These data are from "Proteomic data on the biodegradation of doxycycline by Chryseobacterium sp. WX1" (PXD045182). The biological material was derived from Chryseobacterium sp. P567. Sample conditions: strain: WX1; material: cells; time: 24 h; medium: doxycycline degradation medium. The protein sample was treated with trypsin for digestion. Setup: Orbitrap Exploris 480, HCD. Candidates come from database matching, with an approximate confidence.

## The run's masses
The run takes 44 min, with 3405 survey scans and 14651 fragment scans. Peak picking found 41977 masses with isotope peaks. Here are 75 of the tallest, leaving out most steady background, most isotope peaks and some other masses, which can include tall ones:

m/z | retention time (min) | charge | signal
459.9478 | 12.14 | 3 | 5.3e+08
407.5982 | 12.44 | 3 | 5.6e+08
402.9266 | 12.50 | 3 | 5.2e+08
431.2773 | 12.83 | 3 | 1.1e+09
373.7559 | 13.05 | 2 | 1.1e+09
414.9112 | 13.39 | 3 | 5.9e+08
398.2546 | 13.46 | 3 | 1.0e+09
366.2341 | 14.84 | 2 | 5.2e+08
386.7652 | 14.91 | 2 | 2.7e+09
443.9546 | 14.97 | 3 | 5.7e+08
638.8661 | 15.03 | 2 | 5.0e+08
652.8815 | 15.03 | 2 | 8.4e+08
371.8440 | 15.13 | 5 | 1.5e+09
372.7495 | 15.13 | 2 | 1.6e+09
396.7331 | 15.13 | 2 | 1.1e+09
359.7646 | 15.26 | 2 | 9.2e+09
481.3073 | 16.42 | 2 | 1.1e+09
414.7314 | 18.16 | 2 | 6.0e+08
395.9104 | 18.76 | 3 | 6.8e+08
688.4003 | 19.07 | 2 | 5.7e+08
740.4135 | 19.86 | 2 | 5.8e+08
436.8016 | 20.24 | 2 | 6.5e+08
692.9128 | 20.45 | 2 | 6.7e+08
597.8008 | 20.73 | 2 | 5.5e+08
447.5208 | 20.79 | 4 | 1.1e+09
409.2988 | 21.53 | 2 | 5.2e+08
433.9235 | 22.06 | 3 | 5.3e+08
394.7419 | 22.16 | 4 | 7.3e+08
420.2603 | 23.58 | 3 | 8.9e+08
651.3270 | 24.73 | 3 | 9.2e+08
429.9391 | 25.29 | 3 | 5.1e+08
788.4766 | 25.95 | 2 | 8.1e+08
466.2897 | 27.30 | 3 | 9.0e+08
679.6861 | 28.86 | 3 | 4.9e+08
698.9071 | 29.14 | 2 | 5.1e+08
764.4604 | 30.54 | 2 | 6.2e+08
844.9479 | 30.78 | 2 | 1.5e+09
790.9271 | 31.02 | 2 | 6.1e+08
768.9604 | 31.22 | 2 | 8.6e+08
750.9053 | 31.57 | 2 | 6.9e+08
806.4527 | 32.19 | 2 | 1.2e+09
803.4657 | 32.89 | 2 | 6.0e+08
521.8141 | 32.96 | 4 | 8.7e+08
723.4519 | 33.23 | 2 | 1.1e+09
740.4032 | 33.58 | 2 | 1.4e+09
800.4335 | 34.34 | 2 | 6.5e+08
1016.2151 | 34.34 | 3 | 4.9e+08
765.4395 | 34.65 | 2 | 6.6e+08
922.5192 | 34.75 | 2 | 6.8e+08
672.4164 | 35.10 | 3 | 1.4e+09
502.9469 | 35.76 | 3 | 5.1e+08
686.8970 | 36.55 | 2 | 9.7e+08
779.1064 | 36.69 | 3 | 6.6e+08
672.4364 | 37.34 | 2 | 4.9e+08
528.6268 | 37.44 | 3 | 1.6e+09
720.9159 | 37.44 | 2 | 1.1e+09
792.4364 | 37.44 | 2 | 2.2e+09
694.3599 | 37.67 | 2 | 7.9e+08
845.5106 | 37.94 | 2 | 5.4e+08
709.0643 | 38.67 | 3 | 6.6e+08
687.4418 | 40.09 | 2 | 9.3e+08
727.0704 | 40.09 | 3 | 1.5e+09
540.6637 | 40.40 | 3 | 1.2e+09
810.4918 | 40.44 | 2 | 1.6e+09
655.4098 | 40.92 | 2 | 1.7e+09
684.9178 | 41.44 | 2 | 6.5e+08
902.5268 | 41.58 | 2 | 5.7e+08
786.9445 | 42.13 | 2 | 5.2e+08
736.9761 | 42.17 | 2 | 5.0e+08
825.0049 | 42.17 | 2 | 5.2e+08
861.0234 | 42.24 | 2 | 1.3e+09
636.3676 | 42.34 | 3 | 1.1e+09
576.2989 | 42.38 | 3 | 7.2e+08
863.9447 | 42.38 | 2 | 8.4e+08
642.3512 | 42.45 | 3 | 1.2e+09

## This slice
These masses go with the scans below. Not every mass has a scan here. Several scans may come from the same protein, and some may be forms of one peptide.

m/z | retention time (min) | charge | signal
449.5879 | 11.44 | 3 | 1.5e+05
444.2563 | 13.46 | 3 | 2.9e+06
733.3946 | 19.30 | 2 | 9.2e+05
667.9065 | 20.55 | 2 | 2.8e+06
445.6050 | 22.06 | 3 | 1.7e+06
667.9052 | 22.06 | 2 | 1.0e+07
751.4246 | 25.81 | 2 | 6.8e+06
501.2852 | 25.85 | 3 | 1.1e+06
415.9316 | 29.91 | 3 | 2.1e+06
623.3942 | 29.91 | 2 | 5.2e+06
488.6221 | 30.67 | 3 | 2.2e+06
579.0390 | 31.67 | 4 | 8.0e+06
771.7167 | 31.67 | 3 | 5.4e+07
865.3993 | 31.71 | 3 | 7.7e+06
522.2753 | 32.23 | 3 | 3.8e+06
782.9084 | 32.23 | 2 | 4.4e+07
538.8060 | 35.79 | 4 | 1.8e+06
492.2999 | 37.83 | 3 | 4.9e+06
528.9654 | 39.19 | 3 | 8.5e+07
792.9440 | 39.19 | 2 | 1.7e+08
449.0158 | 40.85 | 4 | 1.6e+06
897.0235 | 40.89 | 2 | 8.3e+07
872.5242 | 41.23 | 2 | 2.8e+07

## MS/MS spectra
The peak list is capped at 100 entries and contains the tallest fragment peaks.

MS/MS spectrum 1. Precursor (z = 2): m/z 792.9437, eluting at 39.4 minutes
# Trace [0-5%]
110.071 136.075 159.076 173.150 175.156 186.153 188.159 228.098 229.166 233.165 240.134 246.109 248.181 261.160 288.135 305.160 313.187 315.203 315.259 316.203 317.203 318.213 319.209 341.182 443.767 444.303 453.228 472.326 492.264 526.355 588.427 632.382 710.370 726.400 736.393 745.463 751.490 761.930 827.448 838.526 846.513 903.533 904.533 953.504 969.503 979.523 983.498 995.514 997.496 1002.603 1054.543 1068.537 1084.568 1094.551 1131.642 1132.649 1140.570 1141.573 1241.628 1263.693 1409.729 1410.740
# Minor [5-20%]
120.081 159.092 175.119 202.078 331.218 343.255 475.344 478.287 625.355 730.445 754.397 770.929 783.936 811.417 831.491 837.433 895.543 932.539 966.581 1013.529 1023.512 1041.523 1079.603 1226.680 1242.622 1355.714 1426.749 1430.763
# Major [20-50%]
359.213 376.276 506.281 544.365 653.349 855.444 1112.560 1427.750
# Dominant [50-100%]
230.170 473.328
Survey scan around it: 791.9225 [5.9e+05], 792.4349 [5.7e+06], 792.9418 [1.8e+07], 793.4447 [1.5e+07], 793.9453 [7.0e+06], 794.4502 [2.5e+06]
Marked peaks:
y2	473.33
tag ion	230.17
b1	359.21
b7	1112.56
y3	544.37
b5	855.44
b2	506.28
y1	376.28
b3	653.35
b6	1041.52
b4	754.40
b5-H2O	837.43
y4	730.45
a6	1013.53
a1	331.22
y6	932.54
y5	831.49
p-H2O 2+	783.94
a3	625.36
b6-H2O	1023.51
a2	478.29
y8	1226.68
immonium F	120.08
y7	1079.60
immonium W	159.09
a5	827.45
a4	726.40
b4-H2O	736.39
a7	1084.57
y3-H2O	526.36
b7-H2O	1094.55
internal-TW	288.14
Likeliest peptide: (tmt)-EFFTTWAPK(tmt)
Probability correct: 0.99
Other contenders: nothing close
Protein: Thioredoxin family protein (EU348_07575, A0A411DKZ0, Chryseobacterium indologenes)
Probable second peptide in the scan: (tmt)-LTSTITGVEMFR, 2+, precursor 792.43. Ions: y1 175.12, b2 444.30, y3 453.23, b4 632.38, b5 745.46, b6 846.51, b7 903.53, b8 1002.60, b9 1131.64, y10 1140.57

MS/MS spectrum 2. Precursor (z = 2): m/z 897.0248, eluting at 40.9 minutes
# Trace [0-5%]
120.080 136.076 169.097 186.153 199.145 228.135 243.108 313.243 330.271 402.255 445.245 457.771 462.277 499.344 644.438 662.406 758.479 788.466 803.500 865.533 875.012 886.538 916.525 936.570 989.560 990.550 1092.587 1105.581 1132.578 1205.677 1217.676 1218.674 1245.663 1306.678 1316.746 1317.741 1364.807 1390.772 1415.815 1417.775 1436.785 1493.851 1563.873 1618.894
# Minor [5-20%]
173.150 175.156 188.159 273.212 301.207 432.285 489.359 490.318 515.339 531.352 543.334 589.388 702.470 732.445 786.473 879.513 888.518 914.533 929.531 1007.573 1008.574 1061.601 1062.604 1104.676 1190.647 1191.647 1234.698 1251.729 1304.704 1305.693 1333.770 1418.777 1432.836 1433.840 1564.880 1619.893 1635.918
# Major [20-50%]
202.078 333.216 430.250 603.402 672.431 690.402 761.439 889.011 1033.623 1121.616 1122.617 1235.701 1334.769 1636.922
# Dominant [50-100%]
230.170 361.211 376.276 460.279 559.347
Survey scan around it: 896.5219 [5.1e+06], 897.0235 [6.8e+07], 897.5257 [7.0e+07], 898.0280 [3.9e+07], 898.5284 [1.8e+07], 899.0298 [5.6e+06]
Marked peaks:
tag ion	230.17
b2	460.28
b3	559.35
b1	361.21
y1	376.28
b4	672.43
y3	603.40
y7 isotope	1122.62
a1	333.22
y7	1121.62
y2	489.36
b5	786.47
y5	879.51
y4	732.45
a2	432.29
b6	914.53
y8	1234.70
p-NH3 2+	888.52
y6 isotope	1008.57
y9	1333.77
a3	531.35
y6	1007.57
b7 isotope	1062.60
b7	1061.60
b8	1190.65
y10	1432.84
y6-NH3	990.55
immonium F	120.08
y9-NH3 isotope	1317.74
y8-NH3 isotope	1218.67
internal-NQ	243.11
y8-NH3	1217.68
a6	886.54
y9-NH3	1316.75
a4	644.44
y6-H2O	989.56
b10	1417.78
y10-NH3	1415.82
internal-LN	228.14
a5	758.48
internal-VV	199.15
Likeliest peptide: (tmt)-MVVLNQFENLK(tmt)
Probability correct: 0.99
Other contenders: nothing close
Protein: TetR/AcrR family transcriptional regulator (EU348_21140, A0A411DT59, Chryseobacterium indologenes)
Probable second peptide in the scan: (tmt)-AEIFAPAYLVNK(tmt), 2+, precursor 897.53. Ions: b2 430.25, y2 490.32, b3 543.33, y3 589.39, b4 690.40, y4 702.47, b5 761.44, y5 865.53, b7 929.53, y6 936.57, y7 1033.62, b8 1092.59, b9 1205.68, y9 1251.73, y10 1364.81, y11 1493.85

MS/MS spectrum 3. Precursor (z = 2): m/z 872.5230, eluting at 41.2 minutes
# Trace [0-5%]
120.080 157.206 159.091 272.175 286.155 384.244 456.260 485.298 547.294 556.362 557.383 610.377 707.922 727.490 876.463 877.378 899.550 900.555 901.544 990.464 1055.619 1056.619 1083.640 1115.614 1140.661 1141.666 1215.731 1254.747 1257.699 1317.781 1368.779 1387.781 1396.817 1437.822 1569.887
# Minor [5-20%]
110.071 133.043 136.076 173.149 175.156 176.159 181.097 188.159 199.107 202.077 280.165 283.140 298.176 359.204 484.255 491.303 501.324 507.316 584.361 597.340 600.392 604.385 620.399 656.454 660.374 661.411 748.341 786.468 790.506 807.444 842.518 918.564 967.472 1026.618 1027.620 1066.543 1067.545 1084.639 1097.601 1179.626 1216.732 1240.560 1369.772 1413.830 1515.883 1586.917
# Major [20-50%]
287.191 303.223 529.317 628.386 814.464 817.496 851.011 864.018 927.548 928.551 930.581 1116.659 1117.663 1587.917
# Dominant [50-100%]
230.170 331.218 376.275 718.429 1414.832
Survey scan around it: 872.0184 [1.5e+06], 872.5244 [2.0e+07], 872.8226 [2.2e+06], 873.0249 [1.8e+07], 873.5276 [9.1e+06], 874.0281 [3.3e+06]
Marked peaks:
tag ion	230.17
b1	331.22
y1	376.28
y5	718.43
y6	817.50
a1	303.22
b4	628.39
b5	814.46
y8	1116.66
b6 isotope	928.55
y7	930.58
b6	927.55
p-NH3 2+	864.02
b3	529.32
a4	600.39
y2	491.30
y11	1413.83
y4	661.41
internal-PTV	298.18
internal-PTVW	484.26
b7	1026.62
internal-PTV-H2O	280.17
a5	786.47
internal-PTVWI	597.34
y3	604.39
internal-PT-H2O	181.10
a3	501.32
internal-PT	199.11
b4-H2O	610.38
internal-WIVG	456.26
b11	1368.78
y9	1215.73
immonium W	159.09
b8	1083.64
internal-VW	286.16
b9	1140.66
a6	899.55
Likeliest peptide: (tmt)-TPTVWIVGGLDK(tmt)
Probability correct: 0.99
Other contenders: nothing close
Protein: UDP-N-acetylmuramoylalanine--D-glutamate ligase (murD, A0A411DSA5, Chryseobacterium indologenes)

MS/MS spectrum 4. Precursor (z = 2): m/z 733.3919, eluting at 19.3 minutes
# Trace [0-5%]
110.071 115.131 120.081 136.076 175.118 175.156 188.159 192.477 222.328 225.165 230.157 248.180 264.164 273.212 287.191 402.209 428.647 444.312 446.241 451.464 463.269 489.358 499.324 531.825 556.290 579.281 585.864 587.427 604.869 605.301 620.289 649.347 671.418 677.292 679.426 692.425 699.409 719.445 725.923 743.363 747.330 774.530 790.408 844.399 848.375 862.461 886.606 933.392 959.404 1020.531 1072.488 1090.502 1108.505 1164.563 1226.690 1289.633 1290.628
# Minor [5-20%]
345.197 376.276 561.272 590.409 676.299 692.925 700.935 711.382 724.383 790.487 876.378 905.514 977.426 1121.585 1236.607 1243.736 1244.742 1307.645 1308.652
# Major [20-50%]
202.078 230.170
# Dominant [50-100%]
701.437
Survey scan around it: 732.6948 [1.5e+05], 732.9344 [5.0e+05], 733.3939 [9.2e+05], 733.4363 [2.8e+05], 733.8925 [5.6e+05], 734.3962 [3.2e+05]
Marked peaks:
y4-H2O	701.44
tag ion	230.17
b4	676.30
y1	376.28
y5	790.49
b3	561.27
b6	876.38
p-H2O 2+	724.38
y3	590.41
y6	905.51
b1	345.20
b7	977.43
y8	1121.59
b5	747.33
b8	1090.50
y4	719.45
y2	489.36
y7	1020.53
b8-H2O	1072.49
b7-H2O	959.40
b2	446.24
Likeliest peptide: (tmt)-N(deam)TDDAETIK(tmt)
Probability correct: 0.99
Other contenders: nothing close
Protein: Guanylate kinase (gmk, A0A411DKA2, Chryseobacterium indologenes)

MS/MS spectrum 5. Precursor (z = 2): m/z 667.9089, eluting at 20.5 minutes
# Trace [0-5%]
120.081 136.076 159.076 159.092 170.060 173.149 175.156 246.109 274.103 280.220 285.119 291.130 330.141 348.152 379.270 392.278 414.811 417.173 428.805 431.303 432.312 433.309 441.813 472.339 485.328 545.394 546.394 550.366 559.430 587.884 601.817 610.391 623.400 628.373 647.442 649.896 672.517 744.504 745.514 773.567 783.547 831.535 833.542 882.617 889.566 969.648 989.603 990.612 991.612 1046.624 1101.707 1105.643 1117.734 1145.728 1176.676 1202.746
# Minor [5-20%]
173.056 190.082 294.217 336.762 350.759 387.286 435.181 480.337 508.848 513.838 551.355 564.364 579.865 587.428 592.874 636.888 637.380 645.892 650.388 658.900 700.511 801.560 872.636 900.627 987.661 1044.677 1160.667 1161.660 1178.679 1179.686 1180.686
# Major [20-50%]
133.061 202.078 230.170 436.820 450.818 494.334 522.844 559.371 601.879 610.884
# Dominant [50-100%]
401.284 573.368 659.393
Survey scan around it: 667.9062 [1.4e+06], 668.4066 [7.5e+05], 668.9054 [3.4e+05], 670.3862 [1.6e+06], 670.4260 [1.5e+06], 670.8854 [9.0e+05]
Marked peaks:
p-NH3 2+	659.39
b7 2+	573.37
b6 2+	522.84
b8 2+	601.88
b4 2+	450.82
b5 2+	494.33
tag ion	230.17
y1	133.06
b1	587.43
p-H2O 2+	658.90
y2	190.08
y2-NH3	173.06
b4	900.63
b5	987.66
b8-H2O 2+	592.87
b6	1044.68
b6-H2O 2+	513.84
a4	872.64
b7-H2O 2+	564.36
y5	435.18
y3	291.13
y5-H2O	417.17
a1	559.43
b7	1145.73
y4-H2O	330.14
b4-H2O 2+	441.81
internal-GT	159.08
a7	1117.73
internal-SGT	246.11
b4-H2O	882.62
y4	348.15
b8	1202.75
y3-NH3	274.10
b5-H2O	969.65
b5-H2O 2+	485.33
Likeliest peptide: (tmt)-K(tmt)VTISGTGN
Probability correct: 0.95
Other contenders: nothing close
Protein: DUF3060 domain-containing protein (EU348_04775, A0A411DJI0, Chryseobacterium indologenes)

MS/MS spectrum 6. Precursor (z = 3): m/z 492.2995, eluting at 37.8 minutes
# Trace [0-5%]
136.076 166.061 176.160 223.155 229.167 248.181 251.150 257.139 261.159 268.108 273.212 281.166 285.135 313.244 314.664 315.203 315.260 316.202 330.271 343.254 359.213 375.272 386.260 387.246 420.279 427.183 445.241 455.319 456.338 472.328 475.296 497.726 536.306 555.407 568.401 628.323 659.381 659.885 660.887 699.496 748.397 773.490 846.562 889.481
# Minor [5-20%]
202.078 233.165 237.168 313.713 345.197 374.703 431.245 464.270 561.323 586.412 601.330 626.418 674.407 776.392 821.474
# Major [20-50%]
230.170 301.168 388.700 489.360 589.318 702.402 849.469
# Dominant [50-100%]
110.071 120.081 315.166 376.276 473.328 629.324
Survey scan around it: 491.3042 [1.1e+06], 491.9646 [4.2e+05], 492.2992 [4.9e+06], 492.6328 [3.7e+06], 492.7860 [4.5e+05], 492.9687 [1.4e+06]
Marked peaks:
immonium F	120.08
immonium H	110.07
y2	473.33
b3 2+	315.17
b3	629.32
y1	376.28
tag ion	230.17
b4 2+	388.70
y3	586.41
b1	345.20
a3	601.33
b4	776.39
y2 2+	237.17
a2	464.27
internal-FI-CO	233.17
internal-FH	285.14
y4	699.50
a4	748.40
b5 2+	445.24
internal-FI	261.16
internal-FH-CO	257.14
b5	889.48
y3-H2O	568.40
y2-H2O	455.32
y5	846.56
Likeliest peptide: (tmt)-DFHFILPK(tmt)
Probability correct: 0.99
Other contenders: nothing close
Protein: LysR family transcriptional regulator (EU348_09175, A0A411DLV1, Chryseobacterium indologenes)

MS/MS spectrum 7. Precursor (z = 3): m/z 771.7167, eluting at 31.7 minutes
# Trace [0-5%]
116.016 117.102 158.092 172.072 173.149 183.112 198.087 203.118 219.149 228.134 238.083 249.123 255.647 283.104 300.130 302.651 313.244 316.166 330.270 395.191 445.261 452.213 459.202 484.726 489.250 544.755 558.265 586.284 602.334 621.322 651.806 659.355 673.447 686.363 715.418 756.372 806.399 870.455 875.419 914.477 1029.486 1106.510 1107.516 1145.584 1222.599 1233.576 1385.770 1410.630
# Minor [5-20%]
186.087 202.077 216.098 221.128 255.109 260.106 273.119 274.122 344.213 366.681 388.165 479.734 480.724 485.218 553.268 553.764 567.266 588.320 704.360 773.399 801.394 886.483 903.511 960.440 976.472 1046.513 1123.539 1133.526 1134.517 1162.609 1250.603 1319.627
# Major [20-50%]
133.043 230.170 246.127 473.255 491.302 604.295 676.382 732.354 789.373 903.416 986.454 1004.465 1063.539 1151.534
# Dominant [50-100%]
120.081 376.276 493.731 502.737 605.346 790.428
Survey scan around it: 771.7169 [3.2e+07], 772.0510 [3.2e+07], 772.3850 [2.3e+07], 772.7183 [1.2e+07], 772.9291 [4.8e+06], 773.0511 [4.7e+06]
Marked peaks:
immonium F	120.08
y1	376.28
y5	790.43
y3	605.35
tag ion	230.17
b4	732.35
b7	1004.47
y4	676.38
b3	604.30
b7-H2O	986.45
b6	903.42
b8	1151.53
y7	1063.54
y2	491.30
b5	789.37
b2	473.26
immonium C(cam)	133.04
internal-C(cam)L-CO	246.13
y6	903.51
y5-NH3	773.40
b9	1250.60
y7-NH3	1046.51
y8	1162.61
internal-GNT-H2O	255.11
internal-C(cam)L	274.12
internal-C(cam)LN	388.17
a8	1123.54
y15-H2O 2+	976.47
internal-MQ	260.11
y6-NH3	886.48
internal-TF-CO	221.13
b8-NH3	1134.52
y3-NH3	588.32
b8-H2O	1133.53
b1	344.21
internal-NT	216.10
internal-QG	186.09
a4	704.36
internal-GNT	273.12
internal-C(cam)LNA	459.20
internal-NT-H2O	198.09
a6	875.42
y8-NH3	1145.58
b10	1410.63
internal-QG-CO	158.09
internal-TF	249.12
a2	445.26
internal-LN	228.13
y4-NH3	659.36
internal-QGN	300.13
b9-NH3	1233.58
internal-GN	172.07
b3-H2O	586.28
Likeliest peptide: (tmt)-NEMQGNTFVC(cam)LNANDK(tmt)
Probability correct: 0.99
Other contenders: nothing close
Protein: Long-chain fatty acid--CoA ligase (EU348_10520, A0A411DMK1, Chryseobacterium indologenes)

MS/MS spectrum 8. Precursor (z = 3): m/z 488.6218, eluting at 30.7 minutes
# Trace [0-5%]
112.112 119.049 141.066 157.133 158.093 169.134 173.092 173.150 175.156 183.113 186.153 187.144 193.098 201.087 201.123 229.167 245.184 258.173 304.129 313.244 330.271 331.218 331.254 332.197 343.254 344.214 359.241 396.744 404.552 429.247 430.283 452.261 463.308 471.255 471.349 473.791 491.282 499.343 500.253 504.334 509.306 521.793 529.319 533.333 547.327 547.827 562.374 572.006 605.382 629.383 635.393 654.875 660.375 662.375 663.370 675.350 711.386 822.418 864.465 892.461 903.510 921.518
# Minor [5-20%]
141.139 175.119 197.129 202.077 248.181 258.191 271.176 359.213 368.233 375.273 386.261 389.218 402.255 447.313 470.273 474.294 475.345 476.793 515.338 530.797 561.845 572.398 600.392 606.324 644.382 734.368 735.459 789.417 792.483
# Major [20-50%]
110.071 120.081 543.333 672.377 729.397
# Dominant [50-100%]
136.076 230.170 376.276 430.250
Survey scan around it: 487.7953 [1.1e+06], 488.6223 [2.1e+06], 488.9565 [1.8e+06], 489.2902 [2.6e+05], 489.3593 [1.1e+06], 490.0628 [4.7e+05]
Marked peaks:
y1	376.28
immonium Y	136.08
b2	430.25
tag ion	230.17
b3	543.33
b5	729.40
b4	672.38
y5	792.48
b1	359.21
a3	515.34
a2	402.26
y4	735.46
y3	572.40
a4	644.38
y4 2+	368.23
internal-T(-h2o)L	197.13
y6	921.52
internal-T(-h2o)L-CO	169.13
a1	331.22
b6	892.46
y6-H2O	903.51
a6	864.47
y5 2+	396.74
b5-H2O	711.39
y2-H2O	471.35
internal-GYT(-h2o)	304.13
y6-H2O 2+	452.26
y2 2+	245.18
Likeliest peptide: (tmt)-EAIEGYT(-h2o)LK(tmt)
Probability correct: 0.90
Other contenders: nothing close
Protein: Long-chain fatty acid--CoA ligase (EU348_10520, A0A411DMK1, Chryseobacterium indologenes)

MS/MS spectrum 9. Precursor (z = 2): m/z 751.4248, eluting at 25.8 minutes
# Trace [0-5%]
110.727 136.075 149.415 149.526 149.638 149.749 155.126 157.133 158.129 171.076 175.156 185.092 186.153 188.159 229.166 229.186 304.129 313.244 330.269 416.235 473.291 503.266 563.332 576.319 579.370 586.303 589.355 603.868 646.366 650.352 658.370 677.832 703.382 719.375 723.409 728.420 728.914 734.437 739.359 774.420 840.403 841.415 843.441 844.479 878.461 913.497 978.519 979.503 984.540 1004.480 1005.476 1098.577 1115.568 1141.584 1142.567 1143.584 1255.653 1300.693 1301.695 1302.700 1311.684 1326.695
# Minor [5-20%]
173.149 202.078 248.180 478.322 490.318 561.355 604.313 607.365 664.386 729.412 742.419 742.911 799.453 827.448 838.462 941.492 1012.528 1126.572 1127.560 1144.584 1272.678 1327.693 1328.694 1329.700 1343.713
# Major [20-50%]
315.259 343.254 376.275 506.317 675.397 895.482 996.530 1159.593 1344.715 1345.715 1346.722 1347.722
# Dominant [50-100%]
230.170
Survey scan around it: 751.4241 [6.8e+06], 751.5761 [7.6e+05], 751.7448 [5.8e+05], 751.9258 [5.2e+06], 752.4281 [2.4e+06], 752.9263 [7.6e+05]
Marked peaks:
tag ion	230.17
b1	343.25
y8	1159.59
a1	315.26
y7	996.53
b2	506.32
y6	895.48
y1	376.28
y4	675.40
y2	490.32
p-NH3 2+	742.91
y3	561.36
b6	941.49
b3	607.37
b4	664.39
b5	827.45
b7	1012.53
a5	799.45
b8	1126.57
y5	838.46
a2	478.32
p-H2O 2+	742.42
immonium Y	136.08
y8-NH3	1142.57
a3	579.37
y2-NH3	473.29
a6	913.50
y4-NH3	658.37
y7-NH3	979.50
a7	984.54
y6-NH3	878.46
a8	1098.58
y7-H2O	978.52
y8-H2O	1141.58
b3-H2O	589.36
Likeliest peptide: (tmt)-LYTGYNANK(tmt)
Probability correct: 0.99
Other contenders: nothing close
Protein: TetR/AcrR family transcriptional regulator (EU348_21140, A0A411DT59, Chryseobacterium indologenes)

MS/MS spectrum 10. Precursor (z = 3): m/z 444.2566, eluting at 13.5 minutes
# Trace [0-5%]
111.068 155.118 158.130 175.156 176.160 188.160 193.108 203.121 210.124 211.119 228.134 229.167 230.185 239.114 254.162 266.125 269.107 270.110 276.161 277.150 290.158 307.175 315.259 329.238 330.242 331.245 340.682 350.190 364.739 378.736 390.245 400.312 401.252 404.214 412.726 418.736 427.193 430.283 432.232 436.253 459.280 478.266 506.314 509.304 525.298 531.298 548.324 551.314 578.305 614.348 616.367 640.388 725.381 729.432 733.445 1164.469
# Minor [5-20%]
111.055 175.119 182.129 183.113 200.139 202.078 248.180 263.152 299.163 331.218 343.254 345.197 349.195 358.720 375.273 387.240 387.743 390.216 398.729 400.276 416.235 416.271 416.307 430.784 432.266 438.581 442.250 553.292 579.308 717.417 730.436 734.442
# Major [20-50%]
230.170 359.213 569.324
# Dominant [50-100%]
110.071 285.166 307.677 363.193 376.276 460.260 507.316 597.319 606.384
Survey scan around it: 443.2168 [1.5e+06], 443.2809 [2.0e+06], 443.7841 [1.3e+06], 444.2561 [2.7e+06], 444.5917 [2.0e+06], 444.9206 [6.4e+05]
Marked peaks:
y2	507.32
b3	597.32
immonium H	110.07
b4 2+	363.19
y3	606.38
y1	376.28
b2	460.26
tag ion	230.17
b1	359.21
a3	569.32
b3 2+	299.16
p-NH3 3+	438.58
y4-NH3	717.42
y4	734.44
a1	331.22
a2	432.27
b2-H2O	442.25
b3-H2O	579.31
internal-QV-CO	200.14
b5 2+	412.73
b4	725.38
internal-TH	239.11
internal-QV	228.13
b5-NH3 2+	404.21
y6-NH3 2+	478.27
y2 2+	254.16
internal-HQ	266.13
internal-TH-CO	211.12
b3-H2O 2+	290.16
y5 2+	436.25
Likeliest peptide: (tmt)-ETHQVMK(tmt)
Probability correct: 0.99
Other contenders: nothing close
Protein: RidA family protein (EG352_17000, A0A1Z3W795, Chryseobacterium indologenes)

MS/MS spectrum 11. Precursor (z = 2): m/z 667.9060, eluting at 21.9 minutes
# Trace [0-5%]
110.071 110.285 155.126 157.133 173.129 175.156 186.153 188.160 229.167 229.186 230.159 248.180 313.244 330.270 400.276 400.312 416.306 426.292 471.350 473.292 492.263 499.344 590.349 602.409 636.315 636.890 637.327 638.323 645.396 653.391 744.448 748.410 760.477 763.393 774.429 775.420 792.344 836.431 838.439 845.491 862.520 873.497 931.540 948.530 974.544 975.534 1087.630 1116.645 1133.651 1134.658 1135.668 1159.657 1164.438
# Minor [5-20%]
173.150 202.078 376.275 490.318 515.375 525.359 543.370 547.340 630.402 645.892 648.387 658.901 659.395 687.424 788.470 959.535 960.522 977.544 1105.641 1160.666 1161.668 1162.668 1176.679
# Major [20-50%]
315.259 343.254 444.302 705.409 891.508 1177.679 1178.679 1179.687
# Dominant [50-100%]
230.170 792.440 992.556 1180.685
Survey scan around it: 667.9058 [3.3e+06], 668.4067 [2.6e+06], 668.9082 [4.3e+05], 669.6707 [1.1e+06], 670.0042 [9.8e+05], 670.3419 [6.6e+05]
Marked peaks:
tag ion	230.17
y6	792.44
y5	705.41
b3	543.37
y1	376.28
y3	547.34
p-H2O 2+	658.90
b4	630.40
p-NH3 2+	659.40
y4	648.39
a3	515.38
b6	788.47
b8	959.54
b5	687.42
b3-H2O	525.36
y2	490.32
b7	845.49
a6	760.48
a8	931.54
y6-H2O	774.43
y6-NH3	775.42
y2-NH3	473.29
a4	602.41
Likeliest peptide: (tmt)-VTISGTGNK(tmt)
Probability correct: 0.99
Other contenders: nothing close
Protein: DUF3060 domain-containing protein (EU348_04775, A0A411DJI0, Chryseobacterium indologenes)

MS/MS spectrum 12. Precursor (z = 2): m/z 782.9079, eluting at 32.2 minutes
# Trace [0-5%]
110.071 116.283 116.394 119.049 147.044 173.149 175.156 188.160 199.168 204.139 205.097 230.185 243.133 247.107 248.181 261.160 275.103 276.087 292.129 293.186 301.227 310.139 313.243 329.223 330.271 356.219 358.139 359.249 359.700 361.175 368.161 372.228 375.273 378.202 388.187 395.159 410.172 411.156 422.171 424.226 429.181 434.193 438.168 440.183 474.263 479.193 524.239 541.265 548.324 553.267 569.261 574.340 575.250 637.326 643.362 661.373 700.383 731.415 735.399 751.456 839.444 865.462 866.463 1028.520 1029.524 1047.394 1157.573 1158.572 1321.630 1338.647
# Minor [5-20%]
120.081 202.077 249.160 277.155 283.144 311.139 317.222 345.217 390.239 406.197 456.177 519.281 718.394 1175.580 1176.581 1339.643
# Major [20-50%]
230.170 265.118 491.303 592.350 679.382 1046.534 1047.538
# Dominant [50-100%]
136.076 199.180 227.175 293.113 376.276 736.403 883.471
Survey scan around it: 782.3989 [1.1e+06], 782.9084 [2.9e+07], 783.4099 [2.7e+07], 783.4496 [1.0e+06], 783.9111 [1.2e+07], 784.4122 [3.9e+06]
Marked peaks:
immonium Y	136.08
y5	736.40
y1	376.28
internal-YE	293.11
a2	199.18
y6	883.47
b2	227.18
tag ion	230.17
internal-YE-CO	265.12
y3	592.35
y7	1046.53
y4	679.38
y2	491.30
internal-YEY	456.18
b3	390.24
internal-IYE	406.20
immonium F	120.08
internal-IY	277.16
internal-YF-CO	283.14
internal-IY-CO	249.16
internal-YF	311.14
y8	1175.58
b4	519.28
y5-H2O	718.39
internal-IYEY	569.26
internal-EYF	440.18
y9	1338.65
internal-YFG	368.16
y6-H2O	865.46
internal-EYF-H2O	422.17
y8-H2O	1157.57
internal-FG	205.10
internal-YE-H2O	275.10
internal-YEY-H2O	438.17
b3-H2O	372.23
y3-H2O	574.34
internal-IYE-H2O	388.19
y4-H2O	661.37
y1-NH3	359.25
y7-H2O	1028.52
internal-FGS	292.13
y5-H2O 2+	359.70
Likeliest peptide: LIYEYFGSTDK(tmt)
Probability correct: 0.99
Other contenders: nothing close
Protein: TetR/AcrR family transcriptional regulator (EU348_21140, A0A411DT59, Chryseobacterium indologenes)

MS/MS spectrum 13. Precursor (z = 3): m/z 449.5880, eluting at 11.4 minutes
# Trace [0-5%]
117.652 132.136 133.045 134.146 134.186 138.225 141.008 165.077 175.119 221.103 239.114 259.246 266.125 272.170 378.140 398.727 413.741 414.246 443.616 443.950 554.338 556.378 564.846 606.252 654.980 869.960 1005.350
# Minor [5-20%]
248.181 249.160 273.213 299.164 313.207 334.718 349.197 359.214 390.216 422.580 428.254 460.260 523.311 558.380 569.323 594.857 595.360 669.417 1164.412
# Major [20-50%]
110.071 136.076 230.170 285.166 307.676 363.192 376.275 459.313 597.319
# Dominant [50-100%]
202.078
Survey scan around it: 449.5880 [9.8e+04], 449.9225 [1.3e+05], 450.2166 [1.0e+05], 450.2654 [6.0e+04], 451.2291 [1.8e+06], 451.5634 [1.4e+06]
Against scan 10, this peptide measures about 15.99 Da heavier. Shared peaks include that scan's b1, b2, b3, b3 2+, b4 2+ and y1. Shifted by that mass: scan 10's y2 to 523.31.
Marked peaks:
immonium H	110.07
y1	376.28
b4 2+	363.19
b3	597.32
y2-CH4SO	459.31
tag ion	230.17
b2	460.26
y3-CH4SO	558.38
a3	569.32
y2	523.31
b1	359.21
b3 2+	299.16
p-CH4SO 3+	428.25
Likeliest peptide: (tmt)-ETHQVM(ox)K(tmt)
Probability correct: 0.98
Other contenders: nothing close
Protein: RidA family protein (EG352_17000, A0A1Z3W795, Chryseobacterium indologenes)

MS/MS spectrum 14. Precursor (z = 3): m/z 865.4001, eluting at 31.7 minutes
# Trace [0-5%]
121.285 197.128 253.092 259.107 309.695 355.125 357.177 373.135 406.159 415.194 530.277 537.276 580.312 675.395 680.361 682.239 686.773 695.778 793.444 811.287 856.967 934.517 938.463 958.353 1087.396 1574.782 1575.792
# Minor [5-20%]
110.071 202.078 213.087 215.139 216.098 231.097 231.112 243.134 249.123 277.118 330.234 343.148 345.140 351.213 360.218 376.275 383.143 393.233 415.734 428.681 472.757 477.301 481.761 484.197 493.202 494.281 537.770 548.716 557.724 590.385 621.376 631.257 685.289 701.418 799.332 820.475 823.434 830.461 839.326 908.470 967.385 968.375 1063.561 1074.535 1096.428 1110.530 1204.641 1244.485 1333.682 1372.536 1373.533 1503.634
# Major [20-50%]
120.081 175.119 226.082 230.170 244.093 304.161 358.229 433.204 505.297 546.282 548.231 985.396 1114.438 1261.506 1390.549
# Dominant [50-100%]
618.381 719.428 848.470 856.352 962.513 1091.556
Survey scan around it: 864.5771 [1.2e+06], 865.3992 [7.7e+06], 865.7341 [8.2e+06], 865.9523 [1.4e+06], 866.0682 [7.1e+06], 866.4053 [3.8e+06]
Marked peaks:
b7	1091.56
b3	618.38
b5	848.47
b4	719.43
b6	962.51
y7	856.35
y10	1261.51
immonium F	120.08
b2	505.30
y11	1390.55
y8	985.40
y9	1114.44
y3	433.20
y2	304.16
internal-EN	244.09
b1	358.23
y1	175.12
tag ion	230.17
internal-EN-H2O	226.08
y4	548.23
y5	685.29
b9	1333.68
b4-H2O	701.42
immonium H	110.07
a7	1063.56
internal-EF-CO	249.12
y11-NH3	1373.53
b8	1204.64
y11-H2O	1372.54
internal-EF	277.12
y6	799.33
y9-H2O	1096.43
y12	1503.63
internal-TEN	345.14
internal-EI	243.13
y10 2+	631.26
b5-H2O	830.46
y5 2+	343.15
y8-H2O	967.39
internal-TE	231.10
internal-LT	215.14
y8-NH3	968.38
y8-H2O 2+	484.20
a5	820.48
b7-NH3	1074.54
internal-EN-CO	216.10
y8 2+	493.20
y7 2+	428.68
a3	590.39
y10-NH3	1244.49
a1	330.23
y9 2+	557.72
y7-NH3	839.33
internal-TE-H2O	213.09
y9-H2O 2+	548.72
a2	477.30
internal-LT-H2O	197.13
y3-H2O	415.19
a6	934.52
y11-H2O 2+	686.77
internal-EF-H2O	259.11
internal-EFE	406.16
internal-ENE	373.14
internal-HD	253.09
internal-ENE-H2O	355.13
y11 2+	695.78
internal-NEI	357.18
Likeliest peptide: (tmt)-QFLTENEIEFEEGNHDEER
Probability correct: 0.99
Other contenders: nothing close
Protein: UDP-N-acetylmuramoylalanine--D-glutamate ligase (murD, A0A411DSA5, Chryseobacterium indologenes)

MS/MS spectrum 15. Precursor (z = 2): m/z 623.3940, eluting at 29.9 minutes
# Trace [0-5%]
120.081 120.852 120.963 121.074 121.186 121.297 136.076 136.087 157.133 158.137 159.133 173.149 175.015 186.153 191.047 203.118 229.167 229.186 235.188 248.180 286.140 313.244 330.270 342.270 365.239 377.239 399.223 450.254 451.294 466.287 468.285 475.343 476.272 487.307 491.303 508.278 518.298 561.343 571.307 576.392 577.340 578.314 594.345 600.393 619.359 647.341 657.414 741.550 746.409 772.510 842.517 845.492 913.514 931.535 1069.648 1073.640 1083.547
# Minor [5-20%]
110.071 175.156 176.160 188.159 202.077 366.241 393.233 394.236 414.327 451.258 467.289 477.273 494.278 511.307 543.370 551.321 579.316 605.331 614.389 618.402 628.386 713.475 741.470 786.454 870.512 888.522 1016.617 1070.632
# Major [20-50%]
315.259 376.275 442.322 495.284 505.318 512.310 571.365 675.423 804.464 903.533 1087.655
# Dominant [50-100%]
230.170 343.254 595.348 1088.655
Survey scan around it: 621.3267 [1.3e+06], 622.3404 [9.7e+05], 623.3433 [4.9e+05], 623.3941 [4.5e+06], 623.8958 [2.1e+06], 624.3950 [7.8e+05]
Marked peaks:
tag ion	230.17
b1	343.25
y6	903.53
y4	675.42
y5	804.46
y1	376.28
b3	571.37
b2	442.32
a1	315.26
y2	505.32
b6	870.51
b5	741.47
b4	628.39
p-H2O 2+	614.39
a5	713.48
a2	414.33
y5-H2O	786.45
y3	618.40
a3	543.37
y2-H2O	487.31
y3-H2O	600.39
a6	842.52
y4-H2O	657.41
internal-VEG	286.14
internal-VEGI	399.22
Likeliest peptide: (tmt)-LVEGIEK(tmt)
Probability correct: 0.85
Other contenders: (tmt)-IVEGIEK(tmt) 0.15
Protein: RidA family protein (EG352_17000, A0A1Z3W795, Chryseobacterium indologenes)

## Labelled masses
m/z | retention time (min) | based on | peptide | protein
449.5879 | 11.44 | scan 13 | (tmt)-ETHQVM(ox)K(tmt) | RidA family protein (A0A1Z3W795)
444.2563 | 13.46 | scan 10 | (tmt)-ETHQVMK(tmt) | RidA family protein (A0A1Z3W795)
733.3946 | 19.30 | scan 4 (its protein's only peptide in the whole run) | (tmt)-N(deam)TDDAETIK(tmt) | gmk (rests on one peptide)
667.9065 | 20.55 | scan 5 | (tmt)-K(tmt)VTISGTGN | DUF3060 domain-containing protein (A0A411DJI0)
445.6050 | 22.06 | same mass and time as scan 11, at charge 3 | (tmt)-VTISGTGNK(tmt) | DUF3060 domain-containing protein (A0A411DJI0)
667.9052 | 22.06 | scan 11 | (tmt)-VTISGTGNK(tmt) | DUF3060 domain-containing protein (A0A411DJI0)
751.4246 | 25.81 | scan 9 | (tmt)-LYTGYNANK(tmt) | TetR/AcrR family transcriptional regulator (A0A411DT59)
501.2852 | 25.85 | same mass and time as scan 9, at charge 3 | (tmt)-LYTGYNANK(tmt) | TetR/AcrR family transcriptional regulator (A0A411DT59)
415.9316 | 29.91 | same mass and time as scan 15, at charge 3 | (tmt)-LVEGIEK(tmt) | RidA family protein (A0A1Z3W795)
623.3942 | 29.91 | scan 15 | (tmt)-LVEGIEK(tmt) | RidA family protein (A0A1Z3W795)
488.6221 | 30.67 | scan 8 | (tmt)-EAIEGYT(-h2o)LK(tmt) | Long-chain fatty acid--CoA ligase (A0A411DMK1)
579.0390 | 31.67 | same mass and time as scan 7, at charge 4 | (tmt)-NEMQGNTFVC(cam)LNANDK(tmt) | Long-chain fatty acid--CoA ligase (A0A411DMK1)
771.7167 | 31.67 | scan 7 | (tmt)-NEMQGNTFVC(cam)LNANDK(tmt) | Long-chain fatty acid--CoA ligase (A0A411DMK1)
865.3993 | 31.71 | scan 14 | (tmt)-QFLTENEIEFEEGNHDEER | murD
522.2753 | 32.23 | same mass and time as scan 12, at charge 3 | LIYEYFGSTDK(tmt) | TetR/AcrR family transcriptional regulator (A0A411DT59)
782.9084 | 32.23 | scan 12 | LIYEYFGSTDK(tmt) | TetR/AcrR family transcriptional regulator (A0A411DT59)
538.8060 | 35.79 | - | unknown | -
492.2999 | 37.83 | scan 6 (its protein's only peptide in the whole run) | (tmt)-DFHFILPK(tmt) | LysR family transcriptional regulator (A0A411DLV1) (rests on one peptide)
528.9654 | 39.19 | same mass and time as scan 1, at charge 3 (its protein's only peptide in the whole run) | (tmt)-EFFTTWAPK(tmt) | Thioredoxin family protein (A0A411DKZ0) (rests on one peptide)
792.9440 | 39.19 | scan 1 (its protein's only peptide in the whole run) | (tmt)-EFFTTWAPK(tmt) | Thioredoxin family protein (A0A411DKZ0) (rests on one peptide)
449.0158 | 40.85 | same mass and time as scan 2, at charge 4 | (tmt)-MVVLNQFENLK(tmt) | TetR/AcrR family transcriptional regulator (A0A411DT59)
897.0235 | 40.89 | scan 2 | (tmt)-MVVLNQFENLK(tmt) | TetR/AcrR family transcriptional regulator (A0A411DT59)
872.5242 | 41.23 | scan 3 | (tmt)-TPTVWIVGGLDK(tmt) | murD

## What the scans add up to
- Scans 2, 9 and 12: 3 peptides of TetR/AcrR family transcriptional regulator (EU348_21140, A0A411DT59, Chryseobacterium indologenes). These scans cover residues 51-61, 94-104 and 171-179 of its 210 residues.
- Scans 3 and 14: 2 peptides of UDP-N-acetylmuramoylalanine--D-glutamate ligase (murD, A0A411DSA5, Chryseobacterium indologenes). These scans cover residues 40-58 and 340-351 of its 445 residues.
- Scans 5 and 11: 2 peptides of DUF3060 domain-containing protein (EU348_04775, A0A411DJI0, Chryseobacterium indologenes). These scans cover residues 77-86 of its 130 residues.
- Scans 7 and 8: 2 peptides of Long-chain fatty acid--CoA ligase (EU348_10520, A0A411DMK1, Chryseobacterium indologenes). These scans cover residues 97-105 and 387-402 of its 462 residues.
- Scans 10, 13 and 15: 2 peptides of RidA family protein (EG352_17000, A0A1Z3W795, Chryseobacterium indologenes). These scans cover residues 42-55 of its 126 residues.